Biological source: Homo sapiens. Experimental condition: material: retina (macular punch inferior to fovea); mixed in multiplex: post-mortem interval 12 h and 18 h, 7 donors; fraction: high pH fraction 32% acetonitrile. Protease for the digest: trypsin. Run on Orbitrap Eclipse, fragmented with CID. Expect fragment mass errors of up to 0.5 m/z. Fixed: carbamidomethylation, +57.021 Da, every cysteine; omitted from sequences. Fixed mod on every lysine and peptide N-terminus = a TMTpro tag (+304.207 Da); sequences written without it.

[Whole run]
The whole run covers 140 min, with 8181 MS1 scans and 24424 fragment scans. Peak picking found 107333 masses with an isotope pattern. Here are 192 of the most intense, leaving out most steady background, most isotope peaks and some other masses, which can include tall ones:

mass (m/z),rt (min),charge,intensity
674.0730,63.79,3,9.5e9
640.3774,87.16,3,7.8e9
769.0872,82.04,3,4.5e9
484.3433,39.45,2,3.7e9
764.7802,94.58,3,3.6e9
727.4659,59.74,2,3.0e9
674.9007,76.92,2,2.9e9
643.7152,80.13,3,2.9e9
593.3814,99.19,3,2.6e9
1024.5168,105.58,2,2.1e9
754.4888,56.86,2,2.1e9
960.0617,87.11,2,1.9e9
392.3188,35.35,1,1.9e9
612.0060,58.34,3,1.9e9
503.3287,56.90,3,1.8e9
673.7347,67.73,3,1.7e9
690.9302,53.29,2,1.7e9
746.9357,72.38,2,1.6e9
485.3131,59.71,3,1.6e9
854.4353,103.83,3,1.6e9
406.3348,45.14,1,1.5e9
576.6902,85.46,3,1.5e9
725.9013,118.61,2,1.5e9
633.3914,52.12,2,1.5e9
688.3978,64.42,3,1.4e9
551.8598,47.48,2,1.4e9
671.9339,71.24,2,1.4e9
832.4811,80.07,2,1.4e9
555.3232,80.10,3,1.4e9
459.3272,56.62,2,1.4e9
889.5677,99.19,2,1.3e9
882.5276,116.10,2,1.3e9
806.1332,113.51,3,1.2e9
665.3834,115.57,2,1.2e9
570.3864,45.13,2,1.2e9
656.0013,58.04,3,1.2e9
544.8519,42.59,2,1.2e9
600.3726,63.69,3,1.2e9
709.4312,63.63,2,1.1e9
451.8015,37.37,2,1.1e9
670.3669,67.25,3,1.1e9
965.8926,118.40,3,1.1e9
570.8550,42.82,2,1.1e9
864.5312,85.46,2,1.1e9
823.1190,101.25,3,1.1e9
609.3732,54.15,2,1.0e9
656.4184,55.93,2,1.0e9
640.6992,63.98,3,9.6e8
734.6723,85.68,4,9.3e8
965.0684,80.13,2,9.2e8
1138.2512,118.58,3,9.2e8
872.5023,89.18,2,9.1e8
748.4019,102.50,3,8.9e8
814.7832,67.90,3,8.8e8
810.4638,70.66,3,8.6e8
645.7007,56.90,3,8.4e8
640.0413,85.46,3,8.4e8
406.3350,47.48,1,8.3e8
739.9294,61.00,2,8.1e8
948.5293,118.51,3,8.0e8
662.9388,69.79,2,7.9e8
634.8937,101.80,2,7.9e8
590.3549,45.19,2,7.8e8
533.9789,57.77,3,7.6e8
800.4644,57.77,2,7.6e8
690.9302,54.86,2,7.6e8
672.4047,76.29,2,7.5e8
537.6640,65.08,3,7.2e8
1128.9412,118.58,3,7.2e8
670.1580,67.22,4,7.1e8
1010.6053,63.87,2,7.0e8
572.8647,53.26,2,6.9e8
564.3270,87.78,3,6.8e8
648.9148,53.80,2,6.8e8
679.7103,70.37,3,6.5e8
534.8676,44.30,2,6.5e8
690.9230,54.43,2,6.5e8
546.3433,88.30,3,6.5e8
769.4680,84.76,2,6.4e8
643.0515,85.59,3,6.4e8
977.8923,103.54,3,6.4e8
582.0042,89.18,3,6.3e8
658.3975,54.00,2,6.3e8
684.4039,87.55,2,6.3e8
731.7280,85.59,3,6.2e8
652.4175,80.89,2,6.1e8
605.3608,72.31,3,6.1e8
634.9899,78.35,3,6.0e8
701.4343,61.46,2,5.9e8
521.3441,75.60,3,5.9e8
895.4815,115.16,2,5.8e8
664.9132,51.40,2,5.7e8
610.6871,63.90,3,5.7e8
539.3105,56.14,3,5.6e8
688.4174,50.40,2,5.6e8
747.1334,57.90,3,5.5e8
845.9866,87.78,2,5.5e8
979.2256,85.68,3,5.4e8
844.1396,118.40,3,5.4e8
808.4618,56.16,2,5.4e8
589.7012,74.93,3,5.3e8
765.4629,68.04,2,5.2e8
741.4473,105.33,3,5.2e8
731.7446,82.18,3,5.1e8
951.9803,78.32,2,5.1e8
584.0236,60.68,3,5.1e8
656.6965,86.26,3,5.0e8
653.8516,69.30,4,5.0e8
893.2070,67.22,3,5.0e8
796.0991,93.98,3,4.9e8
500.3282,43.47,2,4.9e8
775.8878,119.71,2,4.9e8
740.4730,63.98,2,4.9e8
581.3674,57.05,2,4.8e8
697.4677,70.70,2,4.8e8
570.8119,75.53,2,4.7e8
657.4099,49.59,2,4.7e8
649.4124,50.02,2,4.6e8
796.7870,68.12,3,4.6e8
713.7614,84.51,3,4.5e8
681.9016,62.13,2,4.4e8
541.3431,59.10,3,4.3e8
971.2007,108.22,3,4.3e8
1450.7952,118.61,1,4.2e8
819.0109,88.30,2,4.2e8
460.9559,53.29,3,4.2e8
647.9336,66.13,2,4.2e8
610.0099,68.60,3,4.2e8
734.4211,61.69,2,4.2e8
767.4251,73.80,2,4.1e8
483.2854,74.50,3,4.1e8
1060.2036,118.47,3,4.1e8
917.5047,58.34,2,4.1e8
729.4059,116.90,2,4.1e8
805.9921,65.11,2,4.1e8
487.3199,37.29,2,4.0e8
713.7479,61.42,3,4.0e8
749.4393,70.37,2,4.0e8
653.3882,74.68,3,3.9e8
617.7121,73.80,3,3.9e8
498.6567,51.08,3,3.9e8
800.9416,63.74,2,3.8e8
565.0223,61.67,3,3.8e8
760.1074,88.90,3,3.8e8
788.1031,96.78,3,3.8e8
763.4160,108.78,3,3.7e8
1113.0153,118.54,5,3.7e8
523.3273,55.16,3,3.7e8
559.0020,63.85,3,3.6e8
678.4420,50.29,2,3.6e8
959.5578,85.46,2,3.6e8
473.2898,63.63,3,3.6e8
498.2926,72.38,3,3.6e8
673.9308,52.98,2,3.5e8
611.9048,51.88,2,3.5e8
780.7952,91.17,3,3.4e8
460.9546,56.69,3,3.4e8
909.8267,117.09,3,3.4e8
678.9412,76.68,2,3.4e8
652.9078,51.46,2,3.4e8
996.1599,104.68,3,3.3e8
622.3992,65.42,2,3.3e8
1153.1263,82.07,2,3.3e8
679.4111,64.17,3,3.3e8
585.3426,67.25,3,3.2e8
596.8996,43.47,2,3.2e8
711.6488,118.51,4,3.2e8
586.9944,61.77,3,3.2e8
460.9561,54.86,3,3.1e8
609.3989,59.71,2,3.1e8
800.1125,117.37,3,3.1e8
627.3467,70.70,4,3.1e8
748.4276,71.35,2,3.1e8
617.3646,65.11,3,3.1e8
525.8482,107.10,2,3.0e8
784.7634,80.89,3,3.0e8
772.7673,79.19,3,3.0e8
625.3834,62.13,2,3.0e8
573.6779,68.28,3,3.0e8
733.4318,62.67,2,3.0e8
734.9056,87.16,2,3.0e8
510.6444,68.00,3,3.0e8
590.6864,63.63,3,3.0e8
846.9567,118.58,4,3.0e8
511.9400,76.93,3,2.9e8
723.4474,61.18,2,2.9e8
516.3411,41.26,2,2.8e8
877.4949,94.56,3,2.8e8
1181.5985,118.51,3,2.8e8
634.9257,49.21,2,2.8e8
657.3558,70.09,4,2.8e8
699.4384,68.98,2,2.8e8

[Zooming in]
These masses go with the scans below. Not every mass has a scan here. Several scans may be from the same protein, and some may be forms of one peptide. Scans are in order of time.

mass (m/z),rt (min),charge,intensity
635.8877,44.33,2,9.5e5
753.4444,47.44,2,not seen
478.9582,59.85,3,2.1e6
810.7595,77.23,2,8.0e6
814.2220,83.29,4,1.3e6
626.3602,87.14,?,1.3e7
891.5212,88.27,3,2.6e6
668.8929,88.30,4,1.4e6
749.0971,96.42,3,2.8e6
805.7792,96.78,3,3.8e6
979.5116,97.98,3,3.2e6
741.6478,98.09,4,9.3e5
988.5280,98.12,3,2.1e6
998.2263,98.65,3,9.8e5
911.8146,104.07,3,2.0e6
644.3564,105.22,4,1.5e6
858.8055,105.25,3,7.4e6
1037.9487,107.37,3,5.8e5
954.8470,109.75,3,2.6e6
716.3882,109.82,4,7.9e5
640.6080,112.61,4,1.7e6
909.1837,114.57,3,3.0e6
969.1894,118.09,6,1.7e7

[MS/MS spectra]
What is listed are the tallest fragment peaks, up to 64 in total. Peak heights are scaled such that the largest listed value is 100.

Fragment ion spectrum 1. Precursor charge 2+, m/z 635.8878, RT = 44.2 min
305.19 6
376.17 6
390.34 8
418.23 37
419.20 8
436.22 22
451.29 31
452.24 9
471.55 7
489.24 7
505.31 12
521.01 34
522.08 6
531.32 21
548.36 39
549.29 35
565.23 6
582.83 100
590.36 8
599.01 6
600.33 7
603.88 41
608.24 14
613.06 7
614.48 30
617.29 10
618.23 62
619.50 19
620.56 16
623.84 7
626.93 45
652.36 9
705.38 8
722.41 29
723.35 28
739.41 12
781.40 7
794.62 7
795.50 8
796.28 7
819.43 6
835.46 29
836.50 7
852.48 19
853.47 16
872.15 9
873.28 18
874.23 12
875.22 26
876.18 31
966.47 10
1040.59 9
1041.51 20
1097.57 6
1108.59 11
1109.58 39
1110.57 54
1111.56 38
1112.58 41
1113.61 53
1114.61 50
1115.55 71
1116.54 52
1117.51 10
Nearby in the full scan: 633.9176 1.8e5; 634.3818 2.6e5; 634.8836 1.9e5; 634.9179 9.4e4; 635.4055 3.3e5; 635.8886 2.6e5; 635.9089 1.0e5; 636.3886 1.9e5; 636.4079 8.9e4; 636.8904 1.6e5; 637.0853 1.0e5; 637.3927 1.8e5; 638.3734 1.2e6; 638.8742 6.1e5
Best match: no peptide assigned

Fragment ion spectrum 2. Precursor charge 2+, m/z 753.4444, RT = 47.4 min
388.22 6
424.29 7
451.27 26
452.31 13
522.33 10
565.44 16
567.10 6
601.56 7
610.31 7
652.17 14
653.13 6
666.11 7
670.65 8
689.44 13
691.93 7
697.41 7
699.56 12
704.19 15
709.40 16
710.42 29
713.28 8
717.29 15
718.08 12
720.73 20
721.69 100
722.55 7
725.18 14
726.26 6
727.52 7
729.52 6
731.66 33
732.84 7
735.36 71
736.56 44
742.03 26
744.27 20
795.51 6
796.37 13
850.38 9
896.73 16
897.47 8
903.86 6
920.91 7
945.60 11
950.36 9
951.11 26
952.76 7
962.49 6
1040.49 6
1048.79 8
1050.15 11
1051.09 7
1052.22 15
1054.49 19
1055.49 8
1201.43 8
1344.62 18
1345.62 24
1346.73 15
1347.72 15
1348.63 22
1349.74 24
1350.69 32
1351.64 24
Best match: FGTSVTSAK
Match probability: 0.90
Identified fragments: 424.29 -> a1 | 451.27 -> y1 | 522.33 -> y2 | 610.31 -> b3 | 697.41 -> b4 | 710.42 -> y4 | 744.27 -> precursor-18^2+ | 796.37 -> b5 | 896.73 -> y6 | 897.47 -> b6 | 1054.49 -> y8

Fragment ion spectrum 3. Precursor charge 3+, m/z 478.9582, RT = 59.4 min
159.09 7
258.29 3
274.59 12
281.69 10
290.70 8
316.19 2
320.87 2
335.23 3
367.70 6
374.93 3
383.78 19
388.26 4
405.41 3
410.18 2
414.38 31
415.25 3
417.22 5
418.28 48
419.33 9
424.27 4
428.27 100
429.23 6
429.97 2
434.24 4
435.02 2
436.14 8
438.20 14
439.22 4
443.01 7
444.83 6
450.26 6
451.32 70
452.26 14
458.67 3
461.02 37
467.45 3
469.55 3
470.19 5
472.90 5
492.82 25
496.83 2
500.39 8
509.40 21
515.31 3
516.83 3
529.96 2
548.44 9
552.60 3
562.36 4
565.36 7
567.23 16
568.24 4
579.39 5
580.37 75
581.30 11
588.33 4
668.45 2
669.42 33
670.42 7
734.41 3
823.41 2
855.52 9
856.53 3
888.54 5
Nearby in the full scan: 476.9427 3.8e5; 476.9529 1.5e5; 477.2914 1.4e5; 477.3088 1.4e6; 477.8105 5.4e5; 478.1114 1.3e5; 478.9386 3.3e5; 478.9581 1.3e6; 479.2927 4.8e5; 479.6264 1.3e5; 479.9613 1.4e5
Best match: LPPGWEK
Match probability: 0.99
Identified fragments: 159.09 -> imm W | 335.23 -> b4^2+ | 383.78 -> y3^2+ | 418.28 -> b1 | 419.33 -> b1 iso1 | 428.27 -> b5^2+ | 451.32 -> y1 | 452.26 -> y1 iso1 | 461.02 -> y5^2+ | 492.82 -> b6^2+ | 509.40 -> y6^2+ | 515.31 -> b2 | 562.36 -> y2-18 | 580.37 -> y2 | 581.30 -> y2 iso1 | 669.42 -> b4 | 670.42 -> b4 iso1 | 823.41 -> y4 | 855.52 -> b5 | 856.53 -> b5 iso1

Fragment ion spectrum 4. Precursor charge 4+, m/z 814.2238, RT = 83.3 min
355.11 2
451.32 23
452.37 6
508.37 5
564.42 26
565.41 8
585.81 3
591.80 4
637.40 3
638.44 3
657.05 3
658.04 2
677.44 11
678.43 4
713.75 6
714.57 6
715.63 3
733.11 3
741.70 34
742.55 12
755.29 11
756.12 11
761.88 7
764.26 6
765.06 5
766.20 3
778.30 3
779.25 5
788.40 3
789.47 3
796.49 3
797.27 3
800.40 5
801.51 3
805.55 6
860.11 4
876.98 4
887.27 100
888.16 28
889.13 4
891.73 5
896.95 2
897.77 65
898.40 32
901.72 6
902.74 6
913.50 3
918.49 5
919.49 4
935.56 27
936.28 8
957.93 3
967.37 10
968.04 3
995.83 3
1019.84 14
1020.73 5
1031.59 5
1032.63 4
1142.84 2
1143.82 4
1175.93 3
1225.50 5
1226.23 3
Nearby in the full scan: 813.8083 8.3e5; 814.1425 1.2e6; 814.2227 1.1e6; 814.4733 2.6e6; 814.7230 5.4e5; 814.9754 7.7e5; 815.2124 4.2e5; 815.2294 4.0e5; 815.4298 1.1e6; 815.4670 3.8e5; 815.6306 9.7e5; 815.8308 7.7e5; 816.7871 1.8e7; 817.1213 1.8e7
Best match: DLWYLDTEKPPAPSQVQLIK
Match probability: 0.99
Identified fragments: 451.32 -> y1 | 452.37 -> y1 iso1 | 564.42 -> y2 | 565.41 -> y2 iso1 | 677.44 -> y3 | 678.43 -> y3 iso1 | 741.70 -> y11^2+ | 805.55 -> y4 | 887.27 -> b9^2+ | 935.56 -> b10^2+ | 1019.84 -> b12^2+

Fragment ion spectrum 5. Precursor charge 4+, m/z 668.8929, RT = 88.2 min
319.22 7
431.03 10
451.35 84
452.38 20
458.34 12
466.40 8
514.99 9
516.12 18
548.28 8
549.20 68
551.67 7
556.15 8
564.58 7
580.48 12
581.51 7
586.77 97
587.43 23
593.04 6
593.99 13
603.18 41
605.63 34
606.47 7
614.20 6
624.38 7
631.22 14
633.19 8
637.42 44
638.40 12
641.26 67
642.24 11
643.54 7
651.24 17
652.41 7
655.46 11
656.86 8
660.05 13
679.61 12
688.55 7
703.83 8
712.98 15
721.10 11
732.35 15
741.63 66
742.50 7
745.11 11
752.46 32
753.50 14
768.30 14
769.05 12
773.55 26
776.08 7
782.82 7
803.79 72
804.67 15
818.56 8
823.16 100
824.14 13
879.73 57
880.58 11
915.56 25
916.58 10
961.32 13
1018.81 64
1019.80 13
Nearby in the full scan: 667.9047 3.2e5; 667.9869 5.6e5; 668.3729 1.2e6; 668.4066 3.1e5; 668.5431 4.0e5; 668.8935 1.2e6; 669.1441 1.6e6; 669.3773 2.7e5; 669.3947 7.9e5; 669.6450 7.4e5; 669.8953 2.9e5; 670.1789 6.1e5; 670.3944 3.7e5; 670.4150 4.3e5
Best match: DKPPLTDLGVLYDWK
Match probability: 0.99
Identified fragments: 319.22 -> y2^2+ | 451.35 -> y1 | 452.38 -> y1 iso1 | 458.34 -> y4^2+ | 514.99 -> y5^2+ or b4-18^2+ | 564.58 -> y6^2+ | 580.48 -> b5^2+ | 593.04 -> y7^2+ | 631.22 -> b6^2+ | 637.42 -> y2 | 638.40 -> y2 iso1 | 679.61 -> b7-18^2+ | 688.55 -> b7^2+ | 745.11 -> b8^2+ | 752.46 -> y3 | 753.50 -> y3 iso1 | 773.55 -> b9^2+ | 823.16 -> b10^2+ | 879.73 -> b11^2+ | 915.56 -> y4 | 916.58 -> y4 iso1 | 961.32 -> b12^2+ | 1018.81 -> b13^2+

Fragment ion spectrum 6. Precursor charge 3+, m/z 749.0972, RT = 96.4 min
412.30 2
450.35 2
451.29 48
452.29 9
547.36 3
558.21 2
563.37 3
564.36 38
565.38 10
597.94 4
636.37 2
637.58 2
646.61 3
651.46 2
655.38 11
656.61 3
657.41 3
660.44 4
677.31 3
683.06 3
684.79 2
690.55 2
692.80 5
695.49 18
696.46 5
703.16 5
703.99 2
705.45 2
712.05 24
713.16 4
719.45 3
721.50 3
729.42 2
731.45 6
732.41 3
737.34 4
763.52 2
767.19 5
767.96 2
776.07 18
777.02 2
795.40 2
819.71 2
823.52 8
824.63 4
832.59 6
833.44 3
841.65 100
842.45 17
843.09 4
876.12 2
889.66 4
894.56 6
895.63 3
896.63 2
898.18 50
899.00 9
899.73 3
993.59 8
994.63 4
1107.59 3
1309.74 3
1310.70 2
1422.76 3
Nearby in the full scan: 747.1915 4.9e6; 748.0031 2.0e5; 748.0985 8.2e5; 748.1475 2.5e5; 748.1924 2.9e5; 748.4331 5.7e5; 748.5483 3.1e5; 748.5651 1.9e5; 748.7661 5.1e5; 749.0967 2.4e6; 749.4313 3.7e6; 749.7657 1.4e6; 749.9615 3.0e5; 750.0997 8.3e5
Best match: LELSFVNSDLQMLK
Match probability: 0.99
Identified fragments: 412.30 -> y4^2+ | 451.29 -> y1 | 452.29 -> y1 iso1 | 564.36 -> y2 | 565.38 -> y2 iso1 | 597.94 -> b8^2+ | 655.38 -> b9^2+ | 660.44 -> b3 | 695.49 -> y3 | 696.46 -> y3 iso1 | 712.05 -> b10^2+ | 719.45 -> a4 | 729.42 -> b4-18 | 776.07 -> b11^2+ | 823.52 -> y4 | 824.63 -> y4 iso1 | 841.65 -> b12^2+ | 894.56 -> b5 | 895.63 -> b5 iso1 | 898.18 -> b13^2+ | 993.59 -> b6 | 994.63 -> b6 iso1 | 1107.59 -> b7 | 1309.74 -> b9 | 1310.70 -> b9 iso1 | 1422.76 -> b10

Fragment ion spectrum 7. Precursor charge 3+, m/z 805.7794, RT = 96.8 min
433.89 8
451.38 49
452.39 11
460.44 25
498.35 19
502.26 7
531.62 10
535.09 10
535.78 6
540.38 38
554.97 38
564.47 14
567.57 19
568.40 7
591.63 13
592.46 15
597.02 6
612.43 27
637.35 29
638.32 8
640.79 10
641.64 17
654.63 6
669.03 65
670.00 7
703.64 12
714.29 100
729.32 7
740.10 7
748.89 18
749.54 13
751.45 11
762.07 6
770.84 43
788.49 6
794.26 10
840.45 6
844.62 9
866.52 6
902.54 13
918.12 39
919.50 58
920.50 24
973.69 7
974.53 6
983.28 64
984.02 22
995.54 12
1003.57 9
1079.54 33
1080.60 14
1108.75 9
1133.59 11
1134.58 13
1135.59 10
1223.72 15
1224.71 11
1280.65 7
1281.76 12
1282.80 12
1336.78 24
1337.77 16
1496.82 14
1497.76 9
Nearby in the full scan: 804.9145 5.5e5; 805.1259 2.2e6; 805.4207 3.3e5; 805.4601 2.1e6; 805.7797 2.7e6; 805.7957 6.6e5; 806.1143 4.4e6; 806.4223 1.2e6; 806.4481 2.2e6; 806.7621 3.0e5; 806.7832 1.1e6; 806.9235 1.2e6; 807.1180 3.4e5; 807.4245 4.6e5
Best match: LLTYAEIDICPANWK
Match probability: 0.99
Identified fragments: 433.89 -> b5^2+ | 451.38 -> y1 | 452.39 -> y1 iso1 | 460.44 -> y5^2+ | 540.38 -> y6^2+ | 554.97 -> b7^2+ | 597.02 -> y7^2+ | 612.43 -> b8^2+ | 637.35 -> y2 | 638.32 -> y2 iso1 | 654.63 -> y8^2+ | 669.03 -> b9^2+ | 740.10 -> b10-18^2+ | 748.89 -> b10^2+ | 751.45 -> y3 | 788.49 -> b11-18^2+ | 866.52 -> b5 | 902.54 -> y5-17 | 919.50 -> y5 | 920.50 -> y5 iso1 | 983.28 -> b14^2+ | 995.54 -> b6 | 1079.54 -> y6 | 1080.60 -> y6 iso1 | 1108.75 -> b7 | 1223.72 -> b8 | 1224.71 -> b8 iso1 | 1336.78 -> b9 | 1337.77 -> b9 iso1 | 1496.82 -> b10 | 1497.76 -> b10 iso1

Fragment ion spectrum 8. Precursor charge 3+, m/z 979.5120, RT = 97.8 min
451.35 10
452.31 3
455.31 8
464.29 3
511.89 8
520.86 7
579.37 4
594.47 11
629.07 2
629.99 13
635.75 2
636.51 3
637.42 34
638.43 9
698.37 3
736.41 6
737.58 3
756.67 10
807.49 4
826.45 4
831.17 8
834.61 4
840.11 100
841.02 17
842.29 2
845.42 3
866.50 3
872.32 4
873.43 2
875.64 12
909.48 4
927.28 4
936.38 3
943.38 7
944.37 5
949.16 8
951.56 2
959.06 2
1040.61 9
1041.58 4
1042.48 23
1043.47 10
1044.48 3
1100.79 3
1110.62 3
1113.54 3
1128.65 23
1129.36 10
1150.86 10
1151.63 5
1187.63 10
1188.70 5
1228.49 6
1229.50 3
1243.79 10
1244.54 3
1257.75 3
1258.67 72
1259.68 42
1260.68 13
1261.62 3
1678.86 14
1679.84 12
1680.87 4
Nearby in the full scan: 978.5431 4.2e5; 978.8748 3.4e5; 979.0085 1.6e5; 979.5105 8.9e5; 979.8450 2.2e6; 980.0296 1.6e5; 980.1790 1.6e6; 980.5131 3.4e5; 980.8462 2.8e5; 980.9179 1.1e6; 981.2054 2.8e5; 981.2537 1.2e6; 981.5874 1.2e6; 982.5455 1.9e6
Best match: FM[Oxidation]VQTIFAPPNTSDMEAVWK
Match probability: 0.99
Identified fragments: 451.35 -> y1 | 452.31 -> b1 | 594.47 -> b7^2+ | 629.99 -> b8^2+ | 637.42 -> y2 | 638.43 -> y2 iso1 | 698.37 -> b3 | 736.41 -> y3 | 737.58 -> y3 iso1 | 807.49 -> y4 | 826.45 -> b4 | 834.61 -> b12^2+ | 840.11 -> y12^2+ | 866.50 -> y13-18^2+ | 875.64 -> y13^2+ | 909.48 -> b5-18 | 949.16 -> y14^2+ | 1040.61 -> b6 | 1041.58 -> b6 iso1 | 1150.86 -> b18^2+ | 1187.63 -> b7 | 1188.70 -> b7 iso1 | 1243.79 -> b19^2+ | 1258.67 -> b8 | 1259.68 -> b8 iso1 | 1678.86 -> y12 | 1679.84 -> y12 iso1

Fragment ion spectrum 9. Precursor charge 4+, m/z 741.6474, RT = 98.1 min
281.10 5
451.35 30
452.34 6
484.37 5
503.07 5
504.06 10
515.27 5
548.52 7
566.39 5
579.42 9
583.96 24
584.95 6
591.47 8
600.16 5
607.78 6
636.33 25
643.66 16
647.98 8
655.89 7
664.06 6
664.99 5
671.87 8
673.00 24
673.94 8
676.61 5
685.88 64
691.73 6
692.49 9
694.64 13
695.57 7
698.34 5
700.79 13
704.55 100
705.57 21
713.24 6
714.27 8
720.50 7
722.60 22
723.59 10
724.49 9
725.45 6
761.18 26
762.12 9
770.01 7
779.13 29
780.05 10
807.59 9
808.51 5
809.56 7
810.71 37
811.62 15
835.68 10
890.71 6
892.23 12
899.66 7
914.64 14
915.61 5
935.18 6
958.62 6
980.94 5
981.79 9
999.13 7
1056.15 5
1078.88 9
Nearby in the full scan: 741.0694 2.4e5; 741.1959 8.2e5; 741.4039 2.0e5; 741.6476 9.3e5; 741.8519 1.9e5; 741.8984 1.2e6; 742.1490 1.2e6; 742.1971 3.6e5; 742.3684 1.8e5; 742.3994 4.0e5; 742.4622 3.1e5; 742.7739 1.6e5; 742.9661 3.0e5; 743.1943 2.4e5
Best match: YLLLCQAQLLVYENEDDQK
Match probability: 0.99
Identified fragments: 451.35 -> y1 | 452.34 -> y1 iso1 | 579.42 -> y2 | 583.96 -> b7^2+ | 591.47 -> y7^2+ | 673.00 -> y8^2+ | 694.64 -> b3 or y3 | 704.55 -> b9^2+ | 722.60 -> y9^2+ | 761.18 -> b10^2+ | 779.13 -> y10^2+ | 807.59 -> b4 | 808.51 -> b4 iso1 | 809.56 -> y4 | 810.71 -> b11^2+ | 835.68 -> y11^2+ | 892.23 -> b12^2+ | 899.66 -> y12^2+ | 935.18 -> y13^2+ | 999.13 -> y14^2+

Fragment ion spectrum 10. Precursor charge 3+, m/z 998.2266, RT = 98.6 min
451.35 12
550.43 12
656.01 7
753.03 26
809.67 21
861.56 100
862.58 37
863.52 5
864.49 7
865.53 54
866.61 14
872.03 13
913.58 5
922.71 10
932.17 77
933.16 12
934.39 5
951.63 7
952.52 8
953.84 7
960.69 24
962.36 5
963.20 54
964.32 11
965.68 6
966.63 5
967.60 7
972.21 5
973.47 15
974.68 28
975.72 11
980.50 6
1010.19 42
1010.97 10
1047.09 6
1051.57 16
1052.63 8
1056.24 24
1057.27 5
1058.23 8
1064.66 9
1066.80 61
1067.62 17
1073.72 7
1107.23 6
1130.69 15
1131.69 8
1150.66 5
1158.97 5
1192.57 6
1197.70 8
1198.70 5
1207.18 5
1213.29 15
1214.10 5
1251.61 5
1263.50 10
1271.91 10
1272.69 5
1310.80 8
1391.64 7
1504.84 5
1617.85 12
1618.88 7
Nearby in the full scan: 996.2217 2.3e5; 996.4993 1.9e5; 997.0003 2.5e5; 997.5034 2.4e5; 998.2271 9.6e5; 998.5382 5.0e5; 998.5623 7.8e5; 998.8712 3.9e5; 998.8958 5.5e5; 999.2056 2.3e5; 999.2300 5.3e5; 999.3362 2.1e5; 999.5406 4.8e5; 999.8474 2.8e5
Best match: SNENDSLQAQLINMGVIPTLVK
Match probability: 0.99
Identified fragments: 451.35 -> y1 | 550.43 -> y2 | 753.03 -> b11^2+ | 809.67 -> b12^2+ | 861.56 -> y5 | 862.58 -> y5 iso1 | 864.49 -> b5 | 865.53 -> y13^2+ | 932.17 -> b14^2+ | 960.69 -> b15^2+ | 974.68 -> y6 | 975.72 -> y6 iso1 | 1010.19 -> b16^2+ | 1056.24 -> y17-18^2+ | 1064.66 -> b7 | 1066.80 -> b17^2+ | 1073.72 -> y7 | 1130.69 -> y8 | 1131.69 -> y8 iso1 | 1192.57 -> b8 | 1213.29 -> b20-18^2+ | 1263.50 -> b9 | 1271.91 -> b21^2+ | 1391.64 -> b10 | 1504.84 -> b11 | 1617.85 -> b12 | 1618.88 -> b12 iso1

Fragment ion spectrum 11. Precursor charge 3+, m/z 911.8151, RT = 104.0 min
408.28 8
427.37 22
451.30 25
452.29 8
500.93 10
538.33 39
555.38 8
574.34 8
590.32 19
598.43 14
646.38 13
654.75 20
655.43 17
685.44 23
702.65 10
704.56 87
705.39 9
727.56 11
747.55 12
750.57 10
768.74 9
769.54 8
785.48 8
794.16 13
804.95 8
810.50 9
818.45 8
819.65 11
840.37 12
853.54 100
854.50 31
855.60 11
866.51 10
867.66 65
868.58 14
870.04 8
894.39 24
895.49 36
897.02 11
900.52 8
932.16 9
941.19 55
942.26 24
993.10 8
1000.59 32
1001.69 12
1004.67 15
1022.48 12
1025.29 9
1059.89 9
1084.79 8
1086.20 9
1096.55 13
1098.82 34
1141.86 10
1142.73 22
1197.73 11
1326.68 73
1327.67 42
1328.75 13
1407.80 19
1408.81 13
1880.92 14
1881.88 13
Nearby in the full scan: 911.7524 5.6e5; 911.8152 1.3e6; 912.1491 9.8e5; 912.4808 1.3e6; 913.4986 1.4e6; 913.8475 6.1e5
Best match: FISDTDLTEPYFFPAFSK
Match probability: 0.99
Identified fragments: 427.37 -> y5^2+ | 451.30 -> y1 | 452.29 -> b1 | 500.93 -> y6^2+ | 538.33 -> y2 | 574.34 -> y7^2+ | 654.75 -> b9-18^2+ | 685.44 -> y3 | 704.56 -> y9^2+ | 768.74 -> y10^2+ | 794.16 -> b11^2+ | 810.50 -> y11-18^2+ | 819.65 -> y11^2+ | 853.54 -> y5 | 854.50 -> y5 iso1 | 867.66 -> b12^2+ | 932.16 -> b13-18^2+ | 941.19 -> b13^2+ | 1000.59 -> y6 | 1001.69 -> y6 iso1 | 1025.29 -> b15^2+ | 1096.55 -> b7 | 1098.82 -> b16^2+ | 1141.86 -> y17^2+ | 1197.73 -> b8 | 1326.68 -> b9 | 1327.67 -> b9 iso1 | 1407.80 -> y9 | 1408.81 -> y9 iso1 | 1880.92 -> b13 | 1881.88 -> b13 iso1

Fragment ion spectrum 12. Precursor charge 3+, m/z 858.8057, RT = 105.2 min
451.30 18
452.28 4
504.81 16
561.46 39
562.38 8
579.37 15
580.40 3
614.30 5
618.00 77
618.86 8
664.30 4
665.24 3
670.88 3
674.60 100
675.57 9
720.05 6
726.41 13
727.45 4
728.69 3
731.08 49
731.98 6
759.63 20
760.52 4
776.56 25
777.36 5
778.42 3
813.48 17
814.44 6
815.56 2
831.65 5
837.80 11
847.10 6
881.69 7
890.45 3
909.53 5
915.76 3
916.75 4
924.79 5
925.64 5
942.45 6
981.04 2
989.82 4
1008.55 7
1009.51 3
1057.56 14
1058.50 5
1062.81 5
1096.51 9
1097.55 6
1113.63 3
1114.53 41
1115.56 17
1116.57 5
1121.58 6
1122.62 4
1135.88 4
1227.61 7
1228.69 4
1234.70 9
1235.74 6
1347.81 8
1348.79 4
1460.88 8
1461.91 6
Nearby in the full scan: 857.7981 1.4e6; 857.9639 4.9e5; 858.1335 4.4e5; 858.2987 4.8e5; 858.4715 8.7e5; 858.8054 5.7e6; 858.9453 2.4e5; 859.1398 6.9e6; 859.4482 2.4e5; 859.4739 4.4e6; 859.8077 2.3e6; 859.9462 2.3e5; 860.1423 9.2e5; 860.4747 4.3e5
Best match: TGSDLMVLLLLGDESM[Oxidation]QK
Match probability: 0.99
Identified fragments: 451.30 -> y1 | 452.28 -> y1 iso1 | 504.81 -> b7^2+ | 561.46 -> y2-18 or b8^2+ | 579.37 -> y2 | 580.40 -> y2 iso1 | 614.30 -> y8^2+ | 618.00 -> b9^2+ | 670.88 -> y9^2+ | 674.60 -> b10^2+ | 726.41 -> y3 | 731.08 -> b11^2+ | 759.63 -> b12^2+ | 813.48 -> y4 | 814.44 -> y4 iso1 | 909.53 -> b6 | 942.45 -> y5 | 1008.55 -> b7 | 1009.51 -> b7 iso1 | 1057.56 -> y6 | 1058.50 -> y6 iso1 | 1096.51 -> y7-18 | 1114.53 -> y7 | 1115.56 -> y7 iso1 | 1121.58 -> b8 | 1122.62 -> b8 iso1 | 1227.61 -> y8 | 1228.69 -> y8 iso1 | 1234.70 -> b9 | 1235.74 -> b9 iso1 | 1347.81 -> b10 | 1348.79 -> b10 iso1 | 1460.88 -> b11 | 1461.91 -> b11 iso1

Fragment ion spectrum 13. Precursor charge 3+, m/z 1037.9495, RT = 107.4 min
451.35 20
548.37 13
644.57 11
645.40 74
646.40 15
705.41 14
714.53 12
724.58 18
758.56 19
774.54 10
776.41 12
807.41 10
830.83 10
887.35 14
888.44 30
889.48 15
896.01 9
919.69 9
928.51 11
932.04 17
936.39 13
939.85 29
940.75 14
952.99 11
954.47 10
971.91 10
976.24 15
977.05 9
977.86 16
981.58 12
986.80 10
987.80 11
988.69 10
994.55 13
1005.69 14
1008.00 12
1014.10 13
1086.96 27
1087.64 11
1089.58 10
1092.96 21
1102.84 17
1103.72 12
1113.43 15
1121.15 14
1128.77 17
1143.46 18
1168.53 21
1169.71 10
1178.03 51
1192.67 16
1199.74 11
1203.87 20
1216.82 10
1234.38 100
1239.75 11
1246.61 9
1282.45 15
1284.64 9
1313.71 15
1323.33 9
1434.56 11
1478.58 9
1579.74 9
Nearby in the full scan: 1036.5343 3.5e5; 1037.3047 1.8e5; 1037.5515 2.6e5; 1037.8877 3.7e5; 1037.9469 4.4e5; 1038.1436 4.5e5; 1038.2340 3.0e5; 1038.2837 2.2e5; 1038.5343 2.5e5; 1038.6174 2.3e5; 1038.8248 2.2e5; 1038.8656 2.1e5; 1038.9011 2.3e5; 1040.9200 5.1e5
Best match: EVIELPLTNPELFQ[Deamidated]RVGIIPPK
Match probability: 0.65
Alternative assignments: EVIELPLTN[Deamidated]PELFQRVGIIPPK (prob. 0.20)
The peaks do not settle the modification site.
Identified fragments (best match): 451.35 -> y1 | 548.37 -> y2 | 645.40 -> y3 | 758.56 -> y4 | 888.44 -> b5 | 889.48 -> b5 iso1 | 928.51 -> y6 | 1121.15 -> b17^2+ | 1178.03 -> b18^2+ | 1199.74 -> b8 | 1234.38 -> b19^2+ | 1313.71 -> b9

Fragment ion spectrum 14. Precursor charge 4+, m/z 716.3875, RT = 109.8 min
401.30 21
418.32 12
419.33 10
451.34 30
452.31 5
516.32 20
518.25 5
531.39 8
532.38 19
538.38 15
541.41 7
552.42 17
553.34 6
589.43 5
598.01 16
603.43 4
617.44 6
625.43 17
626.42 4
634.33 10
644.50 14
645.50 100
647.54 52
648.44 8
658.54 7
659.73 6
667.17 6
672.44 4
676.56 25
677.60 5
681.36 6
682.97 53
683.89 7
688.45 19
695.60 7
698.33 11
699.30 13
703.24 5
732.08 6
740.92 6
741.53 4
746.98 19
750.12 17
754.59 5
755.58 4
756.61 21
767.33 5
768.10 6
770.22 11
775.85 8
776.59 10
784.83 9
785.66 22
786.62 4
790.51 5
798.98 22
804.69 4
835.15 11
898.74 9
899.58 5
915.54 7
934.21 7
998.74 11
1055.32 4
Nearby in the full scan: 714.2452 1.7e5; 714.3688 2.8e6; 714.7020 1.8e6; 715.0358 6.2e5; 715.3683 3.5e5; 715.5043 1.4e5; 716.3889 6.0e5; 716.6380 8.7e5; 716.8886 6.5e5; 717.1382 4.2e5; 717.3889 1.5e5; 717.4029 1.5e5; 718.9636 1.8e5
Best match: AALTEMCLVAFGNLAELESSK
Match probability: 0.99
Identified fragments: 451.34 -> y1 | 452.31 -> y1 iso1 | 532.38 -> a3 | 538.38 -> y2 | 625.43 -> y3 | 626.42 -> y3 iso1 | 647.54 -> b9^2+ | 676.56 -> y10^2+ | 682.97 -> b10^2+ | 750.12 -> y11^2+ | 754.59 -> y4 | 756.61 -> b11^2+ | 784.83 -> b12^2+ | 785.66 -> y12^2+ | 790.51 -> b5 | 835.15 -> y13^2+ | 898.74 -> b14^2+ | 998.74 -> b16^2+

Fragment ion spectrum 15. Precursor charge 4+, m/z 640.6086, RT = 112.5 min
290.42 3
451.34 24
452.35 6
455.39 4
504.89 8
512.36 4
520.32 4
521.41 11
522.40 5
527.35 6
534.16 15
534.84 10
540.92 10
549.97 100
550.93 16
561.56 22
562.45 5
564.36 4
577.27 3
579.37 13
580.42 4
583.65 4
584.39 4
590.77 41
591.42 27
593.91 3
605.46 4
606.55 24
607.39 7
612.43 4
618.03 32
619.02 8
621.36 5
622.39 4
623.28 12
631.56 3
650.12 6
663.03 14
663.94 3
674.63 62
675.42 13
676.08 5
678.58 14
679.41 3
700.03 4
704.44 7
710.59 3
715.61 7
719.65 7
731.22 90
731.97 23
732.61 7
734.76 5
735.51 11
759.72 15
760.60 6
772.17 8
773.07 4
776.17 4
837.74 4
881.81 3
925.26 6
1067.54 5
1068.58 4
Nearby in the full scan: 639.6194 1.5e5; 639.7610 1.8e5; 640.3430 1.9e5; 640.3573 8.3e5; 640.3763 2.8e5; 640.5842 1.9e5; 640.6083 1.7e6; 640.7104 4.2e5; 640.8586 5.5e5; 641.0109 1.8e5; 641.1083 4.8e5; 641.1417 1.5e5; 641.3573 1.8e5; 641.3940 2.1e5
Best match: TGSDLMVLLLLGDESMQK as its M+1 isotope
Match probability: 0.99
Identified fragments: 451.34 -> y1 | 452.35 -> y1 iso1 | 521.41 -> y6^2+ | 549.97 -> y7^2+ | 561.56 -> b8^2+ or y2-18 | 579.37 -> y2 | 580.42 -> y2 iso1 | 606.55 -> y8^2+ | 618.03 -> b9^2+ | 663.03 -> y9^2+ | 674.63 -> b10^2+ | 731.22 -> b11^2+ | 759.72 -> b12^2+ | 776.17 -> y11^2+

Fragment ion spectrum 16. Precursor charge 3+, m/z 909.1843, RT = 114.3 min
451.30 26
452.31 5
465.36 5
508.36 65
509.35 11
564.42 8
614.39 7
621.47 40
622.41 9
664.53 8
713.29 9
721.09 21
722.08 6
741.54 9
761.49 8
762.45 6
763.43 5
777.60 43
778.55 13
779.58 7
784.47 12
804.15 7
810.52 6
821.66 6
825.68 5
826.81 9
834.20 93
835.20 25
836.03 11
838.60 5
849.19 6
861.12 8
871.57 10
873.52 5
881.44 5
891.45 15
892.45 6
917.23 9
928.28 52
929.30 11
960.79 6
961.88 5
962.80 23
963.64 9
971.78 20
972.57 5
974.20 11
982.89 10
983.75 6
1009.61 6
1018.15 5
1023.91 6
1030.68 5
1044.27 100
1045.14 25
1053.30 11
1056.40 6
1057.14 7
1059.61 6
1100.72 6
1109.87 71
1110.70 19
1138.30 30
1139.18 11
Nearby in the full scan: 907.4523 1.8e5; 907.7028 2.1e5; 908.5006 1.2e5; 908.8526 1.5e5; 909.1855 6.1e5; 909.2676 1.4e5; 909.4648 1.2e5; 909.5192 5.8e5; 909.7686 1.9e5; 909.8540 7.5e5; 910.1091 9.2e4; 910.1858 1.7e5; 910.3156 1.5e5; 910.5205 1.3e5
Best match: TLLEGPDPAELLLMGSYLGK
Match probability: 0.90
Identified fragments: 451.30 -> y1 | 452.31 -> y1 iso1 | 508.36 -> y2 | 509.35 -> y2 iso1 | 564.42 -> b8^2+ | 614.39 -> b3-18 | 621.47 -> y3 | 622.41 -> y3 iso1 | 664.53 -> b10^2+ | 721.09 -> b11^2+ | 761.49 -> b4 | 777.60 -> b12^2+ | 784.47 -> y4 | 834.20 -> b13^2+ | 871.57 -> y5 | 928.28 -> b15^2+ | 971.78 -> b16^2+ | 974.20 -> y16-18^2+ | 1030.68 -> b7 | 1044.27 -> b17-18^2+ | 1053.30 -> b17^2+ | 1059.61 -> y7 | 1109.87 -> b18^2+ | 1138.30 -> b19^2+

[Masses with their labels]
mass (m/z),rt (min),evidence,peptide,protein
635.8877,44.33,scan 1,unassigned,-
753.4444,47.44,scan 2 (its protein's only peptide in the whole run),FGTSVTSAK,BPHL (rests on one peptide)
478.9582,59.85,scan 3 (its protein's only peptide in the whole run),LPPGWEK,PIN1 (or a close relative) (rests on one peptide)
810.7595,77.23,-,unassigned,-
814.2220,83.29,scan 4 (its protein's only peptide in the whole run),DLWYLDTEKPPAPSQVQLIK,HCFC2 (rests on one peptide)
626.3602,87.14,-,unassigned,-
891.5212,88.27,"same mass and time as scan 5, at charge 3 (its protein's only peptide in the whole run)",DKPPLTDLGVLYDWK,DENND4A (rests on one peptide)
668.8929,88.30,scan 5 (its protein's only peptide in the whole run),DKPPLTDLGVLYDWK,DENND4A (rests on one peptide)
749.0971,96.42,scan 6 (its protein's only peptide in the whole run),LELSFVNSDLQMLK,RHPN2 (rests on one peptide)
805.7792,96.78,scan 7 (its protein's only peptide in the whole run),LLTYAEIDICPANWK,CCNY (rests on one peptide)
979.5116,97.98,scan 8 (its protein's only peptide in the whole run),FM[Oxidation]VQTIFAPPNTSDMEAVWK,VAPA (rests on one peptide)
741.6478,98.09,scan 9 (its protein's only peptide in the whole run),YLLLCQAQLLVYENEDDQK,PLEKHO2 (rests on one peptide)
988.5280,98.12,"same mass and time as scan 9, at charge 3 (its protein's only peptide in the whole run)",YLLLCQAQLLVYENEDDQK,PLEKHO2 (rests on one peptide)
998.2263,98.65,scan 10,SNENDSLQAQLINMGVIPTLVK,RAP1GDS1
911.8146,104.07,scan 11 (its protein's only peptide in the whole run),FISDTDLTEPYFFPAFSK,CLUL1 (rests on one peptide)
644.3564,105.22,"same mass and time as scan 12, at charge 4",TGSDLMVLLLLGDESM[Oxidation]QK,RAP1GDS1
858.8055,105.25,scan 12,TGSDLMVLLLLGDESM[Oxidation]QK,RAP1GDS1
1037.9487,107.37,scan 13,EVIELPLTNPELFQ[Deamidated]RVGIIPPK (site uncertain),PSMC6
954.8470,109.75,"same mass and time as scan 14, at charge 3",AALTEMCLVAFGNLAELESSK,RAP1GDS1
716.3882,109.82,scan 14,AALTEMCLVAFGNLAELESSK,RAP1GDS1
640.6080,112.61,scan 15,TGSDLMVLLLLGDESMQK as its M+1 isotope,RAP1GDS1
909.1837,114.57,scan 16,TLLEGPDPAELLLMGSYLGK,POM121 (or a close relative)
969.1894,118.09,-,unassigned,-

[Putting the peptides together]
- Scans 10, 12, 14 and 15: 3 peptides of Rap1 GTPase-GDP dissociation stimulator 1 (RAP1GDS1, P52306). These scans cover residues 166-187, 196-216 and 291-308 of its 607 residues.